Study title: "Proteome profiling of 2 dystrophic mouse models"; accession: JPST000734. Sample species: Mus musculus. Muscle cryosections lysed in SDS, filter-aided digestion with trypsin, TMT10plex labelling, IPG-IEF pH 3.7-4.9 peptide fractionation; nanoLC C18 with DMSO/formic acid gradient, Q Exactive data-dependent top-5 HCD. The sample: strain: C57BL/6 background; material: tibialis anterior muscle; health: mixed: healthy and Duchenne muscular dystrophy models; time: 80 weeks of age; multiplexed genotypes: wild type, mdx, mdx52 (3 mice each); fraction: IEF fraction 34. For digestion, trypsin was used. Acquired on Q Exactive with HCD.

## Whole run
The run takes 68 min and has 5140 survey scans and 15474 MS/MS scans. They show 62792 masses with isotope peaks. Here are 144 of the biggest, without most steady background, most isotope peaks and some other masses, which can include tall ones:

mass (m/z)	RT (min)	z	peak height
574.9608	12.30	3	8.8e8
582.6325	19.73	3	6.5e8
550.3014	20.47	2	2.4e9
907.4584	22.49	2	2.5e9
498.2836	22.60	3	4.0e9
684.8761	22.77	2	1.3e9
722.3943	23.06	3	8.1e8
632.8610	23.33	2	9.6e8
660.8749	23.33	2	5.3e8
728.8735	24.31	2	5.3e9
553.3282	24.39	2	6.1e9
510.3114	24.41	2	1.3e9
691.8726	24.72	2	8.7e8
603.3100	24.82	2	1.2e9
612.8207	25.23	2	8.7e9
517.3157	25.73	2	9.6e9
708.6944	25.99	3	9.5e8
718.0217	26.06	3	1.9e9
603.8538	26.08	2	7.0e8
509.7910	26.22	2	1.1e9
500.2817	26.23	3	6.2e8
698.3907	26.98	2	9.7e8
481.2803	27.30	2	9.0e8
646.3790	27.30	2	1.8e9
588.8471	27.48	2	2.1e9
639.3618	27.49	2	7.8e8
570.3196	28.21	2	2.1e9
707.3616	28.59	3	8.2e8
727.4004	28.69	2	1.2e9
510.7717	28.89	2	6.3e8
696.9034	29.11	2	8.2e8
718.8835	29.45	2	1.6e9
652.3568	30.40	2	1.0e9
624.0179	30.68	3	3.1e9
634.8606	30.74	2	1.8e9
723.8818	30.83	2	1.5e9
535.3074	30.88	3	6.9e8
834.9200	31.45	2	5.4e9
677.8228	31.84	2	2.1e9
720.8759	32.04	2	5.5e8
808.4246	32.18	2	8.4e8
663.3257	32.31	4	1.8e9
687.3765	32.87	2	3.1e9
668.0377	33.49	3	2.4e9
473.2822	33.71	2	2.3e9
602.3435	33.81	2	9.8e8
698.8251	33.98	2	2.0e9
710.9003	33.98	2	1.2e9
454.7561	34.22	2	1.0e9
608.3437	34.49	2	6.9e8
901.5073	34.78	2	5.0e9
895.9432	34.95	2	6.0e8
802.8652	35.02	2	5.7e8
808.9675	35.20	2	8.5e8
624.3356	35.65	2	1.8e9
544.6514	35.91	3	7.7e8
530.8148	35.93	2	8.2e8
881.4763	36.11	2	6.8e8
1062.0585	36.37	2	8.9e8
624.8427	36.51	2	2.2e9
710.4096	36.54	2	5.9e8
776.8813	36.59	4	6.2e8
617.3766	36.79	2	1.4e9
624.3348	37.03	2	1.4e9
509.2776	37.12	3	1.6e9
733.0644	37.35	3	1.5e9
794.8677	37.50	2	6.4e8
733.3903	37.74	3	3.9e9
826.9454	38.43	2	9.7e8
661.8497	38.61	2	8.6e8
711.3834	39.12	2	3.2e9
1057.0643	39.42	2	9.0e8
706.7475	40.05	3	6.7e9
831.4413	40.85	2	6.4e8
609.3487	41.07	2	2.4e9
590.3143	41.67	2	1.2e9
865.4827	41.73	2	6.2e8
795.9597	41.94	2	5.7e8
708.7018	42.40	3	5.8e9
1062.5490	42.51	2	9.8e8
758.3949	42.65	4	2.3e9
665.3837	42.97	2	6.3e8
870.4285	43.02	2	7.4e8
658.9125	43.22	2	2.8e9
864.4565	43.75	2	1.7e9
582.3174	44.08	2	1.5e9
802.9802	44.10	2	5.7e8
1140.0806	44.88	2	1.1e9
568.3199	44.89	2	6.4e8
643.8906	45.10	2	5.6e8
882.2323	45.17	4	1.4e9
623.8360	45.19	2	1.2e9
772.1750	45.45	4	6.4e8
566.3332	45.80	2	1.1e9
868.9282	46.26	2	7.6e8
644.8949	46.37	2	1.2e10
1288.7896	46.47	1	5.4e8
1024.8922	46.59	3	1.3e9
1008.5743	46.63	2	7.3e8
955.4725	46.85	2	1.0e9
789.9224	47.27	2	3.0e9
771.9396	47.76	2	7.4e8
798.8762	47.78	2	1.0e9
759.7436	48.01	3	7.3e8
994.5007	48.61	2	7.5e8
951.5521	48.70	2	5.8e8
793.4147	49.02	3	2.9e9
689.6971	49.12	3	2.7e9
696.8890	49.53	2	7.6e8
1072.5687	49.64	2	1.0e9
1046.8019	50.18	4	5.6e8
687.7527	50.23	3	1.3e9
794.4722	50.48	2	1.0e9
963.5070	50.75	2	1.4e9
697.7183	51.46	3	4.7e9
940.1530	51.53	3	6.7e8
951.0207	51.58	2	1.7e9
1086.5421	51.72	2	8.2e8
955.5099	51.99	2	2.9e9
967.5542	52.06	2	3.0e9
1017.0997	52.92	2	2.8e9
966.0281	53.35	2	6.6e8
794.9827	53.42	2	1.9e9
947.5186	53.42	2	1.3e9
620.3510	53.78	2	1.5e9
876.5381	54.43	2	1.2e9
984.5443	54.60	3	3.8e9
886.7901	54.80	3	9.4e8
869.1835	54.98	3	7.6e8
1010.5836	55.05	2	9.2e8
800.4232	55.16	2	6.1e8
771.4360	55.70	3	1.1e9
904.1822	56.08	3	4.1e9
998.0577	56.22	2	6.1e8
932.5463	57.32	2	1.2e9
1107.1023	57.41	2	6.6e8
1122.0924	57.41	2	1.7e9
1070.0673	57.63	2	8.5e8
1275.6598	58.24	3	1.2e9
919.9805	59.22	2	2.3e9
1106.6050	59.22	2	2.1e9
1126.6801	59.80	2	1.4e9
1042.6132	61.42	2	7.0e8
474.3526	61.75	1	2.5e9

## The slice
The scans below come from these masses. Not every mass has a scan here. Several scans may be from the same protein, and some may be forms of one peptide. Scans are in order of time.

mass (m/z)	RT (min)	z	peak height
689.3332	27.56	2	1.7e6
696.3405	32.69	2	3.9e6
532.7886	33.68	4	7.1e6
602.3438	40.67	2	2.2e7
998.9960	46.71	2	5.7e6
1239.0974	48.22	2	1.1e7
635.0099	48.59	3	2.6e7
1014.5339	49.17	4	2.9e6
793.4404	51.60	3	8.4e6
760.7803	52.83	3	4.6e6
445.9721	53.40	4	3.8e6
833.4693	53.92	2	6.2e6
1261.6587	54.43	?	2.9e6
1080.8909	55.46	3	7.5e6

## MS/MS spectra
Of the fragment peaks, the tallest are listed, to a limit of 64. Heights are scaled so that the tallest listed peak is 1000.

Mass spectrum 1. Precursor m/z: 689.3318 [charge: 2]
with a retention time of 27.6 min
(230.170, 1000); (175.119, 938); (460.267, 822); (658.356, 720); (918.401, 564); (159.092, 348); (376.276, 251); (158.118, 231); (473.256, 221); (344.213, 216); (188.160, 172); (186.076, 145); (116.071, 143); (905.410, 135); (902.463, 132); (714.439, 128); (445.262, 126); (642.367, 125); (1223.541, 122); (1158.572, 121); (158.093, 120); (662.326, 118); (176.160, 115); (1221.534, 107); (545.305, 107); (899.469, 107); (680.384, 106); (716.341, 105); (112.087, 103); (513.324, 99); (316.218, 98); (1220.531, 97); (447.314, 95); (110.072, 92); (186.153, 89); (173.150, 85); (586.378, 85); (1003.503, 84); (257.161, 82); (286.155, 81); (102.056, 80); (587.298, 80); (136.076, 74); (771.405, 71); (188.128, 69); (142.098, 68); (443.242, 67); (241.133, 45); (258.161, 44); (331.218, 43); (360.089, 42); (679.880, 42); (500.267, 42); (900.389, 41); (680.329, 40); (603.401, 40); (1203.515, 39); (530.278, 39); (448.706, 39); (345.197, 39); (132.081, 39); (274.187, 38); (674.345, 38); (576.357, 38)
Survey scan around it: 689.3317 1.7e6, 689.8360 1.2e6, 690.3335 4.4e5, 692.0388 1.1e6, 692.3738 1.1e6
Assignment: [TMT6plex]-NEGGESDWVR [very strong, 99%]
Peak identities: Imm-E (102.06); Imm-R-NH3 (112.09); y(1)-NH3 (158.09); Imm-W (159.09); y(1) (175.12); intact tag (230.17); y(2)-NH3 (257.16); internal-WV-CO (258.16); y(2) (274.19); internal-WV (286.16); a(1) (316.22); b(1) (344.21); y(3)-NH3 (443.24); a(2) (445.26); y(3) (460.27); b(2) (473.26); b(3) (530.28); b(4) (587.30); y(5) (662.33); p-H2O^2+ (680.33); b(5) (716.34); b(7)-H2O (900.39); y(8) (905.41); b(7) (918.40)

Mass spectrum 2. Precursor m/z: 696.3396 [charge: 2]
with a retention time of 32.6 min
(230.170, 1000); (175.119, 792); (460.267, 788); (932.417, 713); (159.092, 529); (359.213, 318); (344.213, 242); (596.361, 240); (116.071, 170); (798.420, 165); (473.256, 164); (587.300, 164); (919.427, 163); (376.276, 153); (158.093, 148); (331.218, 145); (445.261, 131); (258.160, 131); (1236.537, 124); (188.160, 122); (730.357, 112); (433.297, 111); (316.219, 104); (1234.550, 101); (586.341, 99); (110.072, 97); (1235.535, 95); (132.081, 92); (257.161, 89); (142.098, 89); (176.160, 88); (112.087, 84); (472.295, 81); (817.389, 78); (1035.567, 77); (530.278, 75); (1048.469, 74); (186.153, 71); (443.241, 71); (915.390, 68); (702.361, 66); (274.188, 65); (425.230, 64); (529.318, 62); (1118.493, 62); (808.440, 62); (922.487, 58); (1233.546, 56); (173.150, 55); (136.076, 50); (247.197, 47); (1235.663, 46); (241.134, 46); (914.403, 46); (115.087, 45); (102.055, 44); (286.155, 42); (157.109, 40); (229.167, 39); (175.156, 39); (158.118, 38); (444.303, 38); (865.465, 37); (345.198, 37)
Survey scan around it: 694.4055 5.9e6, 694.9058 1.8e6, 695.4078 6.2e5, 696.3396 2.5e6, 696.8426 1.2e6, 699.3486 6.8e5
Compared with scan 1, the neutral mass is about 14.02 Da heavier. The peaks in common include that scan's b(1), b(2), b(3), b(4), y(1), y(2) and y(3). Moved by the same mass: that scan's b(5) to 730.36, b(7) to 932.42, y(8) to 919.43.
Assignment: [TMT6plex]-NEGGE[Methyl]SDWVR [strong, 90%]
Peak identities: Imm-E (102.06); Imm-R-NH3 (112.09); y(1)-H2O (157.11); y(1)-NH3 (158.09); Imm-W (159.09); y(1) (175.12); intact tag (230.17); y(2)-NH3 (257.16); internal-WV-CO (258.16); y(2) (274.19); internal-WV (286.16); a(1) (316.22); b(1) (344.21); y(3)-NH3 (443.24); a(2) (445.26); y(3) (460.27); b(2) (473.26); b(3) (530.28); b(4) (587.30); a(5) (702.36); b(5) (730.36); b(6) (817.39); b(7)-H2O (914.40); b(7)-NH3 (915.39); y(8) (919.43); b(7) (932.42); y(9) (1048.47); b(8) (1118.49)

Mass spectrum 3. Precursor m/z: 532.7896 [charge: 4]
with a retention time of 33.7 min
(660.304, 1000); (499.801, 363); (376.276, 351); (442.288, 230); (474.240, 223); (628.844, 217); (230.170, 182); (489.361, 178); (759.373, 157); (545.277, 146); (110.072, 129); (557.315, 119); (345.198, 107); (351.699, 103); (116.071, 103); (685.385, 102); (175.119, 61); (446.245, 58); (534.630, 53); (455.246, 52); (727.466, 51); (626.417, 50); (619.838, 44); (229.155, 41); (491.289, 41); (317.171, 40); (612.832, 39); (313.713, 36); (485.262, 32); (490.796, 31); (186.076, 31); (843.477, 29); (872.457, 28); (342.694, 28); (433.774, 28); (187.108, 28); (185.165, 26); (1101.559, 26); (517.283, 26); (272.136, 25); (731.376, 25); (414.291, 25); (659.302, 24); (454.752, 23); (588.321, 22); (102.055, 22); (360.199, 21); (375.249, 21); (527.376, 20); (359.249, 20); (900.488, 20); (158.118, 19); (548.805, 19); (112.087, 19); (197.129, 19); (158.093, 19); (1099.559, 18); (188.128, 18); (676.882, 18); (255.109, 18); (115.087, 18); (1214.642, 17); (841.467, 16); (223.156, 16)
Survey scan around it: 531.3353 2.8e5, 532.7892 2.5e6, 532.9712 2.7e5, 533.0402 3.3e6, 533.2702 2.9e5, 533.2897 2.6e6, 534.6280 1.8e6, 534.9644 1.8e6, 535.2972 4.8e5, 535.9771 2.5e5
Assignment: [TMT6plex]-DEADVLE[Methyl]DDRTHIK[TMT6plex] [strong, 90%]
Peak identities: Imm-E (102.06); Imm-H (110.07); Imm-R-NH3 (112.09); intact tag (230.17); internal-DR (272.14); y(3)^2+ (313.71); b(1) (345.20); y(1)-NH3 (359.25); y(1) (376.28); y(5)-NH3^2+ (433.77); y(5)^2+ (442.29); a(2) (446.25); b(2) (474.24); y(2) (489.36); y(6)-H2O^2+ (490.80); y(6)-NH3^2+ (491.29); y(6)^2+ (499.80); a(3) (517.28); b(3) (545.28); y(7)-NH3^2+ (548.81); y(7)^2+ (557.32); y(8)-H2O^2+ (619.84); y(3) (626.42); y(8)^2+ (628.84); b(4) (660.30); y(9)^2+ (685.39); y(4) (727.47); a(5) (731.38); b(5) (759.37); b(6) (872.46)

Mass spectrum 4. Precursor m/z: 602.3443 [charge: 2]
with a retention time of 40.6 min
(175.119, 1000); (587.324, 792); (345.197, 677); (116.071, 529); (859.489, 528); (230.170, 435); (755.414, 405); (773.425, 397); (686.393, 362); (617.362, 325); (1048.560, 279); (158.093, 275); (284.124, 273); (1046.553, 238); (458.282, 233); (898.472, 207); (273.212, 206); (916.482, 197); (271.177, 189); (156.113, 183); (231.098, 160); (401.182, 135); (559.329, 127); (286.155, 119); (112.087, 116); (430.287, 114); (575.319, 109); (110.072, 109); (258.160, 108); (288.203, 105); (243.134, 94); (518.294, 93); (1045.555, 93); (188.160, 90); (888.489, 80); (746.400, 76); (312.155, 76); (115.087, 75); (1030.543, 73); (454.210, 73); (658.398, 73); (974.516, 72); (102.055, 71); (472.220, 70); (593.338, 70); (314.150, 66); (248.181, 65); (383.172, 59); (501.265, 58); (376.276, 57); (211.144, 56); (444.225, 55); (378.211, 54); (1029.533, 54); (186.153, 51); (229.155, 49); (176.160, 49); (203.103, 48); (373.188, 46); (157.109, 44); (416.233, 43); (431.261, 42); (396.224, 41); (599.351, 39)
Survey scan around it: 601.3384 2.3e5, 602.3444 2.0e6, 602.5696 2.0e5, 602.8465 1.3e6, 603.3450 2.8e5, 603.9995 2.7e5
Assignment: [TMT6plex]-DLEVSE[Methyl]IR [strong, 90%]
Peak identities: Imm-E (102.06); Imm-R-NH3 (112.09); y(1)-H2O (157.11); y(1)-NH3 (158.09); y(1) (175.12); internal-SE[Methyl]-CO (203.10); intact tag (230.17); internal-SE[Methyl] (231.10); internal-LE (243.13); y(2)-NH3 (271.18); y(2) (288.20); b(1) (345.20); a(2) (430.29); y(3) (431.26); b(2) (458.28); y(4)-NH3 (501.27); y(4) (518.29); a(3) (559.33); b(3) (587.32); p-H2O^2+ (593.34); y(5)-H2O (599.35); y(5) (617.36); a(4) (658.40); b(4) (686.39); y(6) (746.40); b(5)-H2O (755.41); b(5) (773.43); y(7) (859.49); a(6) (888.49); b(6)-H2O (898.47); b(6) (916.48)

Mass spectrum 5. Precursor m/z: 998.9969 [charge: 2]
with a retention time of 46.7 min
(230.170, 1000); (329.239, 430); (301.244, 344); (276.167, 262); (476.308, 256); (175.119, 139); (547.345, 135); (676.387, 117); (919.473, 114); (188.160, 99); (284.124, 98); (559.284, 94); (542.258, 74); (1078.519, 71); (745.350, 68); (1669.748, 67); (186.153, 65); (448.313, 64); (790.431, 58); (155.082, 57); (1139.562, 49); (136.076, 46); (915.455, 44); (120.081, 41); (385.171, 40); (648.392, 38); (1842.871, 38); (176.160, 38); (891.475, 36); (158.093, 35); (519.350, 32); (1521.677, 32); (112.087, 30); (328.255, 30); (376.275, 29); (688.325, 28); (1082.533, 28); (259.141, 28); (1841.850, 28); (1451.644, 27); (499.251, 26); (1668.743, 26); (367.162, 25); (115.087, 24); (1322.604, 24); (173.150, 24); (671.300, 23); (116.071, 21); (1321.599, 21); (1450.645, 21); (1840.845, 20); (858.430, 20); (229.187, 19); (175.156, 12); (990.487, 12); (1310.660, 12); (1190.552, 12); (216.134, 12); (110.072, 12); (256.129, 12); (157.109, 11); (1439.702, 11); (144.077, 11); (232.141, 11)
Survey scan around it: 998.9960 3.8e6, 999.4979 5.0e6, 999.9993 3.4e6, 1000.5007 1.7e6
Assignment: unknown

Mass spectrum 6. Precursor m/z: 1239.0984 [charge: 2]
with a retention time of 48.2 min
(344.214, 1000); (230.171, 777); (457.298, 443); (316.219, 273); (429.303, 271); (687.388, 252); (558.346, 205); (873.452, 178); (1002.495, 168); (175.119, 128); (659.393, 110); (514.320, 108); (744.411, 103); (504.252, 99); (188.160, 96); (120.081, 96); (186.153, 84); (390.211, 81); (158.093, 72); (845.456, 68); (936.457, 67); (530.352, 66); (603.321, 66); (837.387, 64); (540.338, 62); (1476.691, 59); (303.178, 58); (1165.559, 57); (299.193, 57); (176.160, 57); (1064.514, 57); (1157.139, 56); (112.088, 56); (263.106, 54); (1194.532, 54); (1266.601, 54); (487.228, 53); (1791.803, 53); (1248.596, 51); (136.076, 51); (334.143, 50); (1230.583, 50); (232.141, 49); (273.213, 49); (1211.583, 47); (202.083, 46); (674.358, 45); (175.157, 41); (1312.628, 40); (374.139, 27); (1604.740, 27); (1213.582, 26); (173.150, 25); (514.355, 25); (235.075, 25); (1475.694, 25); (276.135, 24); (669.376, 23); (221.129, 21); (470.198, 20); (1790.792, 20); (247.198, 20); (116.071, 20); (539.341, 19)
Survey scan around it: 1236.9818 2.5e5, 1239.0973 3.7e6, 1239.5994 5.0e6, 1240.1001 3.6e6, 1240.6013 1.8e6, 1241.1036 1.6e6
Assignment: [TMT6plex]-NLTEGEEYTFQVM[Dioxidation]AVNSAGR [strong, 90%]
Peak identities: Imm-R-NH3 (112.09); Imm-F (120.08); Imm-Y (136.08); y(1)-NH3 (158.09); y(1) (175.12); internal-NS (202.08); intact tag (230.17); y(2) (232.14); internal-M[Dioxidation]A (235.08); internal-VM[Dioxidation] (263.11); internal-FQ (276.14); y(3) (303.18); a(1) (316.22); internal-VM[Dioxidation]A (334.14); b(1) (344.21); y(4) (390.21); a(2) (429.30); b(2) (457.30); y(5)-NH3 (487.23); y(5) (504.25); a(3) (530.35); b(3)-H2O (540.34); b(3) (558.35); y(6) (603.32); a(4) (659.39); b(4)-H2O (669.38); y(7) (674.36); b(4) (687.39); b(5) (744.41); y(8) (837.39); a(6) (845.46); b(6) (873.45); y(9) (936.46); b(7) (1002.50); y(10) (1064.51); b(8) (1165.56); y(11) (1211.58); p-NH3^2+ (1230.58); b(9)-H2O (1248.60); b(9) (1266.60); y(12) (1312.63); y(13) (1475.69); y(14) (1604.74); y(16) (1790.79)

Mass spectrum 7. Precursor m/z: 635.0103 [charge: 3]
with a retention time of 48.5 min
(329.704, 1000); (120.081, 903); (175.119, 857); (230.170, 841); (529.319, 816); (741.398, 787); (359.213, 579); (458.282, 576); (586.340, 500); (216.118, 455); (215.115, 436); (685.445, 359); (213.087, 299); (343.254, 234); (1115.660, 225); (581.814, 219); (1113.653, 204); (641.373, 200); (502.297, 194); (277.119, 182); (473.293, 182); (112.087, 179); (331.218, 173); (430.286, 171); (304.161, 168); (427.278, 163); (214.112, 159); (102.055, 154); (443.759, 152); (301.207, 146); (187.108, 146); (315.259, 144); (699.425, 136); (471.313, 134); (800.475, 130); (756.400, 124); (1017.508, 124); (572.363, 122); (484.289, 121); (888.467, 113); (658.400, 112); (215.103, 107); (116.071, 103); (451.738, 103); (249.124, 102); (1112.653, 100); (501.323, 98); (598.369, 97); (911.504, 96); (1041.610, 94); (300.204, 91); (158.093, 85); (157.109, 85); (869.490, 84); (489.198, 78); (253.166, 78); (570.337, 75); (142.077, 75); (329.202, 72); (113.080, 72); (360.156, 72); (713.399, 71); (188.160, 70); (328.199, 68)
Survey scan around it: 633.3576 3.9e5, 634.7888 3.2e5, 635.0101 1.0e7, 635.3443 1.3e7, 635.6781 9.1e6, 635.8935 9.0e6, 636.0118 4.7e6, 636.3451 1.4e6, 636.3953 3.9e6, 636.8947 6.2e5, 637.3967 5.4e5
Assignment: [TMT6plex]-EVAPDFELDAE[Methyl]LRR [strong, 90%]
Peak identities: Imm-E (102.06); Imm-R-NH3 (112.09); Imm-F (120.08); y(1)-H2O (157.11); y(1)-NH3 (158.09); y(1) (175.12); internal-AE[Methyl]-CO (187.11); internal-PD (213.09); internal-AE[Methyl] (215.10); intact tag (230.17); internal-FE-CO (249.12); internal-FE (277.12); y(5)^2+ (329.70); y(2) (331.22); b(1) (359.21); internal-PDF (360.16); y(3)-NH3 (427.28); a(2) (430.29); y(7)^2+ (443.76); b(2) (458.28); internal-AE[Methyl]LR (484.29); internal-PDFE (489.20); a(3) (501.32); b(3) (529.32); y(4)-NH3 (570.34); y(9)^2+ (581.81); y(5)-NH3 (641.37); y(5) (658.40); a(5) (713.40); b(5) (741.40); y(6)-NH3 (756.40); y(7)-NH3 (869.49); b(6) (888.47); b(7) (1017.51)

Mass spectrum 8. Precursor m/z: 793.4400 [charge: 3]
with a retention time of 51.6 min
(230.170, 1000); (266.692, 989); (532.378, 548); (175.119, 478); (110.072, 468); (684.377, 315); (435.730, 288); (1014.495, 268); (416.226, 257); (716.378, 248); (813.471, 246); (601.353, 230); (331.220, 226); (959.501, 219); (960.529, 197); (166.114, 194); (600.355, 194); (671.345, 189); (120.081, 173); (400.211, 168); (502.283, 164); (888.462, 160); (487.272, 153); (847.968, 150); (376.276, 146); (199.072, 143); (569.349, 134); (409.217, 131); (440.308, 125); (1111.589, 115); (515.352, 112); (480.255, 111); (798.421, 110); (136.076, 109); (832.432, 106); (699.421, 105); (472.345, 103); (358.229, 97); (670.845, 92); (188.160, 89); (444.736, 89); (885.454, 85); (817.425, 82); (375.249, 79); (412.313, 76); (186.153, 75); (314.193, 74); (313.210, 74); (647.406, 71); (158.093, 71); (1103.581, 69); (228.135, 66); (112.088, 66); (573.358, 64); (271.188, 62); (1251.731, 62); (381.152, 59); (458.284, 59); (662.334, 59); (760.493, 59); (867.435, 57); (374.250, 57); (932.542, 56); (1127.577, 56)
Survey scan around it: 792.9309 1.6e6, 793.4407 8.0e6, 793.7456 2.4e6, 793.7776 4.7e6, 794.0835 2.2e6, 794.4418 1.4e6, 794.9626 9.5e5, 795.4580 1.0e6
Assignment: [TMT6plex]-PLEDGGSEITNYIIDK[TMT6plex]R [very strong, 99%]
Peak identities: Imm-R-NH3 (112.09); Imm-Y (136.08); y(1)-NH3 (158.09); y(1) (175.12); intact tag (230.17); y(2)^2+ (266.69); a(2) (412.31); b(2) (440.31); y(2)-NH3 (515.35); y(2) (532.38); b(3) (569.35); y(3) (647.41); b(4) (684.38); y(4) (760.49); b(6) (798.42); y(13)^2+ (847.97); b(7)-H2O (867.44); b(7) (885.45); b(8) (1014.50); b(9) (1127.58); y(8) (1251.73)

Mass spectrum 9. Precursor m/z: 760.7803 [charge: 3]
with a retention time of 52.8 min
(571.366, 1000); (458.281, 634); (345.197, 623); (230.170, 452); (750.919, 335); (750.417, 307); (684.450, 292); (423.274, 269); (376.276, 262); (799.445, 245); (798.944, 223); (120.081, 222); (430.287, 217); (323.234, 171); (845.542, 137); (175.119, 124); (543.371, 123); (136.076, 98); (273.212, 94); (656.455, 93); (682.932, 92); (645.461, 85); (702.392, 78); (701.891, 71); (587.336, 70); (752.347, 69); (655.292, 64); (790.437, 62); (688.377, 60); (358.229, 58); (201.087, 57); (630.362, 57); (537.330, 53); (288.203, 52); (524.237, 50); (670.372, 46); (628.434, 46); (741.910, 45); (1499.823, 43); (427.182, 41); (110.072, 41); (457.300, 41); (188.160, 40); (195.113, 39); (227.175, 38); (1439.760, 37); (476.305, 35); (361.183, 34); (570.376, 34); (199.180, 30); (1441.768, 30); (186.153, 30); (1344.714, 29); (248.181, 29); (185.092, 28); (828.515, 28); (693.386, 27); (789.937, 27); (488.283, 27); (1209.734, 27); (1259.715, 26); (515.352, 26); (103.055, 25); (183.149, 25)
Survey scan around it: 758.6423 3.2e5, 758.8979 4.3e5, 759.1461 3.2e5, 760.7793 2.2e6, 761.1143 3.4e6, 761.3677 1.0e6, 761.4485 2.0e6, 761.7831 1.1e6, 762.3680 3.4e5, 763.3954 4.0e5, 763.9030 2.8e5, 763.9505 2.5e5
Assignment: [TMT6plex]-DILIPPE[Methyl]GELDAELRK[TMT6plex] [strong, 90%]
Peak identities: internal-PP (195.11); internal-IL-CO (199.18); internal-E[Methyl]G (201.09); internal-IL (227.18); intact tag (230.17); y(3)^2+ (323.23); b(1) (345.20); y(1) (376.28); y(5)^2+ (423.27); internal-PE[Methyl]GE (427.18); a(2) (430.29); b(2) (458.28); y(2)-NH3 (515.35); internal-PPE[Methyl]GE (524.24); y(7)^2+ (537.33); a(3) (543.37); b(3) (571.37); y(3)-NH3 (628.43); y(9)^2+ (630.36); y(3) (645.46); internal-PE[Methyl]GELD (655.29); a(4) (656.46); b(4) (684.45); y(10)^2+ (701.89); y(10)^2+ M+1 (702.39); y(11)-NH3^2+ (741.91); y(11)^2+ (750.42); y(11)^2+ M+1 (750.92); y(12)-H2O^2+ (789.94); y(12)-NH3^2+ (790.44); y(12)^2+ (798.94); y(12)^2+ M+1 (799.45); y(5)-NH3 (828.52); y(5) (845.54); y(9) (1259.72); y(11) (1499.82)

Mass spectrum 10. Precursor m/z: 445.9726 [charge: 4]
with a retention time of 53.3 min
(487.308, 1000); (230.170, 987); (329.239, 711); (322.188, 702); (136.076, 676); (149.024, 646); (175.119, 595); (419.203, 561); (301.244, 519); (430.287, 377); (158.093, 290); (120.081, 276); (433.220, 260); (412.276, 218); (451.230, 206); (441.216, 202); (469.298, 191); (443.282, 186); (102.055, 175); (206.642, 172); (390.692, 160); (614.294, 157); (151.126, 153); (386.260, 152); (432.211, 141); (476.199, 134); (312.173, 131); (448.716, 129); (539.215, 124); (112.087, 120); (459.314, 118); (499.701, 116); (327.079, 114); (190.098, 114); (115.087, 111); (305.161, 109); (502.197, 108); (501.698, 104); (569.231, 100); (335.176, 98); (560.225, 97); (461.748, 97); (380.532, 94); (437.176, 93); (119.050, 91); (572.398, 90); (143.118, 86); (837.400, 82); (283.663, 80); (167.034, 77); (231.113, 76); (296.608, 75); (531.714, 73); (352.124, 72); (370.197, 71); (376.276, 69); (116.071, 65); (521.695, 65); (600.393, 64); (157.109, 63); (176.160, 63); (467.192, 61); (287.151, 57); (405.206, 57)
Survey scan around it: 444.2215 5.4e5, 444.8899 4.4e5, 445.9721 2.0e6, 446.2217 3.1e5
Assignment: [TMT6plex]-VTGLTEGLEYEFR plus a calcium ion in place of two protons (+37.947 Da), site not determined [strong, 90%]
Peak identities: Imm-E (102.06); Imm-R-NH3 (112.09); Imm-F (120.08); Imm-Y (136.08); y(1)-H2O (157.11); y(1)-NH3 (158.09); y(1) (175.12); intact tag (230.17); a(1) (301.24); y(2)-NH3 (305.16); y(2) (322.19); b(1) (329.24); b(2)-H2O (412.28); b(2) (430.29); y(3)-H2O (433.22); y(3) (451.23); a(3) (459.31); y(7)-H2O^2+ (467.19); b(3)-H2O (469.30); y(7)^2+ (476.20); b(3) (487.31); y(8)-H2O^2+ (531.71); a(4) (572.40); b(4) (600.39); y(4) (614.29)

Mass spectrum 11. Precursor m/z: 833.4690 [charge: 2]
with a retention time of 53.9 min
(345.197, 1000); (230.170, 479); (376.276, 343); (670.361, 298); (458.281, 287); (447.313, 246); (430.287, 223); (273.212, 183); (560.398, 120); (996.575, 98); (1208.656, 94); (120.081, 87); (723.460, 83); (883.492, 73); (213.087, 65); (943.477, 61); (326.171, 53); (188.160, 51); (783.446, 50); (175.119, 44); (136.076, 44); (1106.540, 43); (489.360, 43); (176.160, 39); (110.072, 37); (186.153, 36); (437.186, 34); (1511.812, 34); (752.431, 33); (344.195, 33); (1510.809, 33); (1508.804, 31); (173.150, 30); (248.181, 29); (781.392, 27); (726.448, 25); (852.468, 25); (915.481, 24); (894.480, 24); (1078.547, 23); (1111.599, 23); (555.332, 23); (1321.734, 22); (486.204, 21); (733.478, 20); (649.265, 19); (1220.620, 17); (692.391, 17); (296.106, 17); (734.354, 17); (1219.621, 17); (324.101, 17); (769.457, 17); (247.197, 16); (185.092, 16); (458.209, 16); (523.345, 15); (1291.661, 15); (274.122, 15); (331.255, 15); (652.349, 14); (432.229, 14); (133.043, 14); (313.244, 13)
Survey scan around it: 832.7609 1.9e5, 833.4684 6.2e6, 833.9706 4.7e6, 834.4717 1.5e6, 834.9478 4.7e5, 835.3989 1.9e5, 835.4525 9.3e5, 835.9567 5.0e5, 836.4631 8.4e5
Assignment: [TMT6plex]-DLPDLC[Carbamidomethyl]YLAK[TMT6plex] [very strong, 99%]
Peak identities: Imm-C(cam) (133.04); Imm-Y (136.08); internal-PD-CO (185.09); internal-PD (213.09); intact tag (230.17); internal-LC[Carbamidomethyl] (274.12); internal-C[Carbamidomethyl]Y-CO (296.11); internal-C[Carbamidomethyl]Y (324.10); internal-LPD (326.17); b(1) (345.20); y(1) (376.28); a(2) (430.29); internal-LC[Carbamidomethyl]Y (437.19); y(2) (447.31); b(2) (458.28); internal-PDLC[Carbamidomethyl] (486.20); b(3) (555.33); y(3) (560.40); internal-PDLC[Carbamidomethyl]Y (649.27); b(4)-H2O (652.35); b(4) (670.36); y(4) (723.46); b(5) (783.45); y(5) (883.49); a(6) (915.48); b(6) (943.48); y(6) (996.58); a(7) (1078.55); b(7) (1106.54); y(7) (1111.60); y(8) (1208.66); b(8) (1219.62); b(8) M+1 (1220.62); y(9) (1321.73)

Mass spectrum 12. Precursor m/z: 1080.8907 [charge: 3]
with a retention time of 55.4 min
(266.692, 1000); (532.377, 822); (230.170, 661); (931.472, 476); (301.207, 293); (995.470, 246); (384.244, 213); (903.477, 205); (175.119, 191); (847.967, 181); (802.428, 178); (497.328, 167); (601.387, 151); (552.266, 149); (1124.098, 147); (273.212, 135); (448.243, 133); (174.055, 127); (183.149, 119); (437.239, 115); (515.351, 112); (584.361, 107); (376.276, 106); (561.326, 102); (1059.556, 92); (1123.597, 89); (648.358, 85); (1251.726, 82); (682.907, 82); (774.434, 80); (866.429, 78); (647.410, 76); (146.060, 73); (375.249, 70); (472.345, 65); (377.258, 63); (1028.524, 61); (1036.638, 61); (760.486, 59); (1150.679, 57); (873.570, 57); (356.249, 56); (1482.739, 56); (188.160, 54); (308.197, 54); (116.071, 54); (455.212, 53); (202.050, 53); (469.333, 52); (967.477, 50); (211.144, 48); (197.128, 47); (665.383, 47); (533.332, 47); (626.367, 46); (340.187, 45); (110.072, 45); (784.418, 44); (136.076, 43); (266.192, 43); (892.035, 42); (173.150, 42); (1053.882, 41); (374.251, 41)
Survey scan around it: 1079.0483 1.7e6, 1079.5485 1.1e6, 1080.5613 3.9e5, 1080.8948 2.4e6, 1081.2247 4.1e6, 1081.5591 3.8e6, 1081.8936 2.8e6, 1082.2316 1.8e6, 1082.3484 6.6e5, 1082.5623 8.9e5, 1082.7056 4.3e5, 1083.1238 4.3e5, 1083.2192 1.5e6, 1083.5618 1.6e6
Against scan 8, the neutral mass is about 862.35 Da heavier. The peaks in common include scan 8's y(1), y(2), y(2)^2+, y(3), y(4), y(8) and y(13)^2+.
Assignment: [TMT6plex]-AM[Oxidation]LSW[Dioxidation]EPPLEDGGSEITNYIIDK[TMT6plex]R [strong, 90%]
Peak identities: Imm-Y (136.08); y(1) (175.12); internal-PL-CO (183.15); internal-PL (211.14); intact tag (230.17); y(2)^2+ (266.69); a(1) (273.21); b(1) (301.21); internal-PPL (308.20); internal-PLE (340.19); b(2)-CH4SO (384.24); internal-EPPL (437.24); b(2) (448.24); internal-PLED (455.21); b(3)-CH4SO (497.33); y(2)-NH3 (515.35); y(2) (532.38); a(3) (533.33); internal-PPLED (552.27); b(3) (561.33); b(4)-CH4SO (584.36); y(8)^2+ (626.37); y(3) (647.41); b(4) (648.36); y(9)^2+ (682.91); y(4) (760.49); b(5)-CH4SO (802.43); y(13)^2+ (847.97); b(5) (866.43); y(5) (873.57); b(6)-CH4SO (931.47); a(6) (967.48); b(6) (995.47); b(7)-CH4SO (1028.52); y(6) (1036.64); p-CH4SO^3+ (1059.56); y(18)^2+ (1123.60); y(18)^2+ M+1 (1124.10); y(7) (1150.68); y(8) (1251.73); b(11)-CH4SO (1482.74)

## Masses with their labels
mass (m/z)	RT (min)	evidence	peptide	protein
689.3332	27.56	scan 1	[TMT6plex]-NEGGESDWVR	Ttn
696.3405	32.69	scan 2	[TMT6plex]-NEGGE[Methyl]SDWVR	Ttn
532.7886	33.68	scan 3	[TMT6plex]-DEADVLE[Methyl]DDRTHIK[TMT6plex]	Ttn
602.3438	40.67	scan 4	[TMT6plex]-DLEVSE[Methyl]IR	Ttn
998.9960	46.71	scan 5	unassigned	-
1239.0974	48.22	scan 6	[TMT6plex]-NLTEGEEYTFQVM[Dioxidation]AVNSAGR	Ttn
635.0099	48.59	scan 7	[TMT6plex]-EVAPDFELDAE[Methyl]LRR	Ttn
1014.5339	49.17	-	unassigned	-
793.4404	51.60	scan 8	[TMT6plex]-PLEDGGSEITNYIIDK[TMT6plex]R	Ttn
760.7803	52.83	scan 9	[TMT6plex]-DILIPPE[Methyl]GELDAELRK[TMT6plex]	Ttn
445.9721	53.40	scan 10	[TMT6plex]-VTGLTEGLEYEFR plus a calcium ion in place of two protons (+37.947 Da), site not determined	Ttn
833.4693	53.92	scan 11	[TMT6plex]-DLPDLC[Carbamidomethyl]YLAK[TMT6plex]	Ttn
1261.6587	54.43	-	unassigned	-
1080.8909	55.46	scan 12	[TMT6plex]-AM[Oxidation]LSW[Dioxidation]EPPLEDGGSEITNYIIDK[TMT6plex]R	Ttn

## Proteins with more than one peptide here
- Scans 1, 2, 3, 4, 6, 7, 8, 9, 10, 11 and 12: 10 peptides of Titin (Ttn, A2ASS6). These scans cover residues 18644-18657, 19104-19111, 19968-19977, 21194-21217, 21475-21490, 21775-21784, 22026-22038, 22560-22573 and 22815-22834 of its 35213 residues.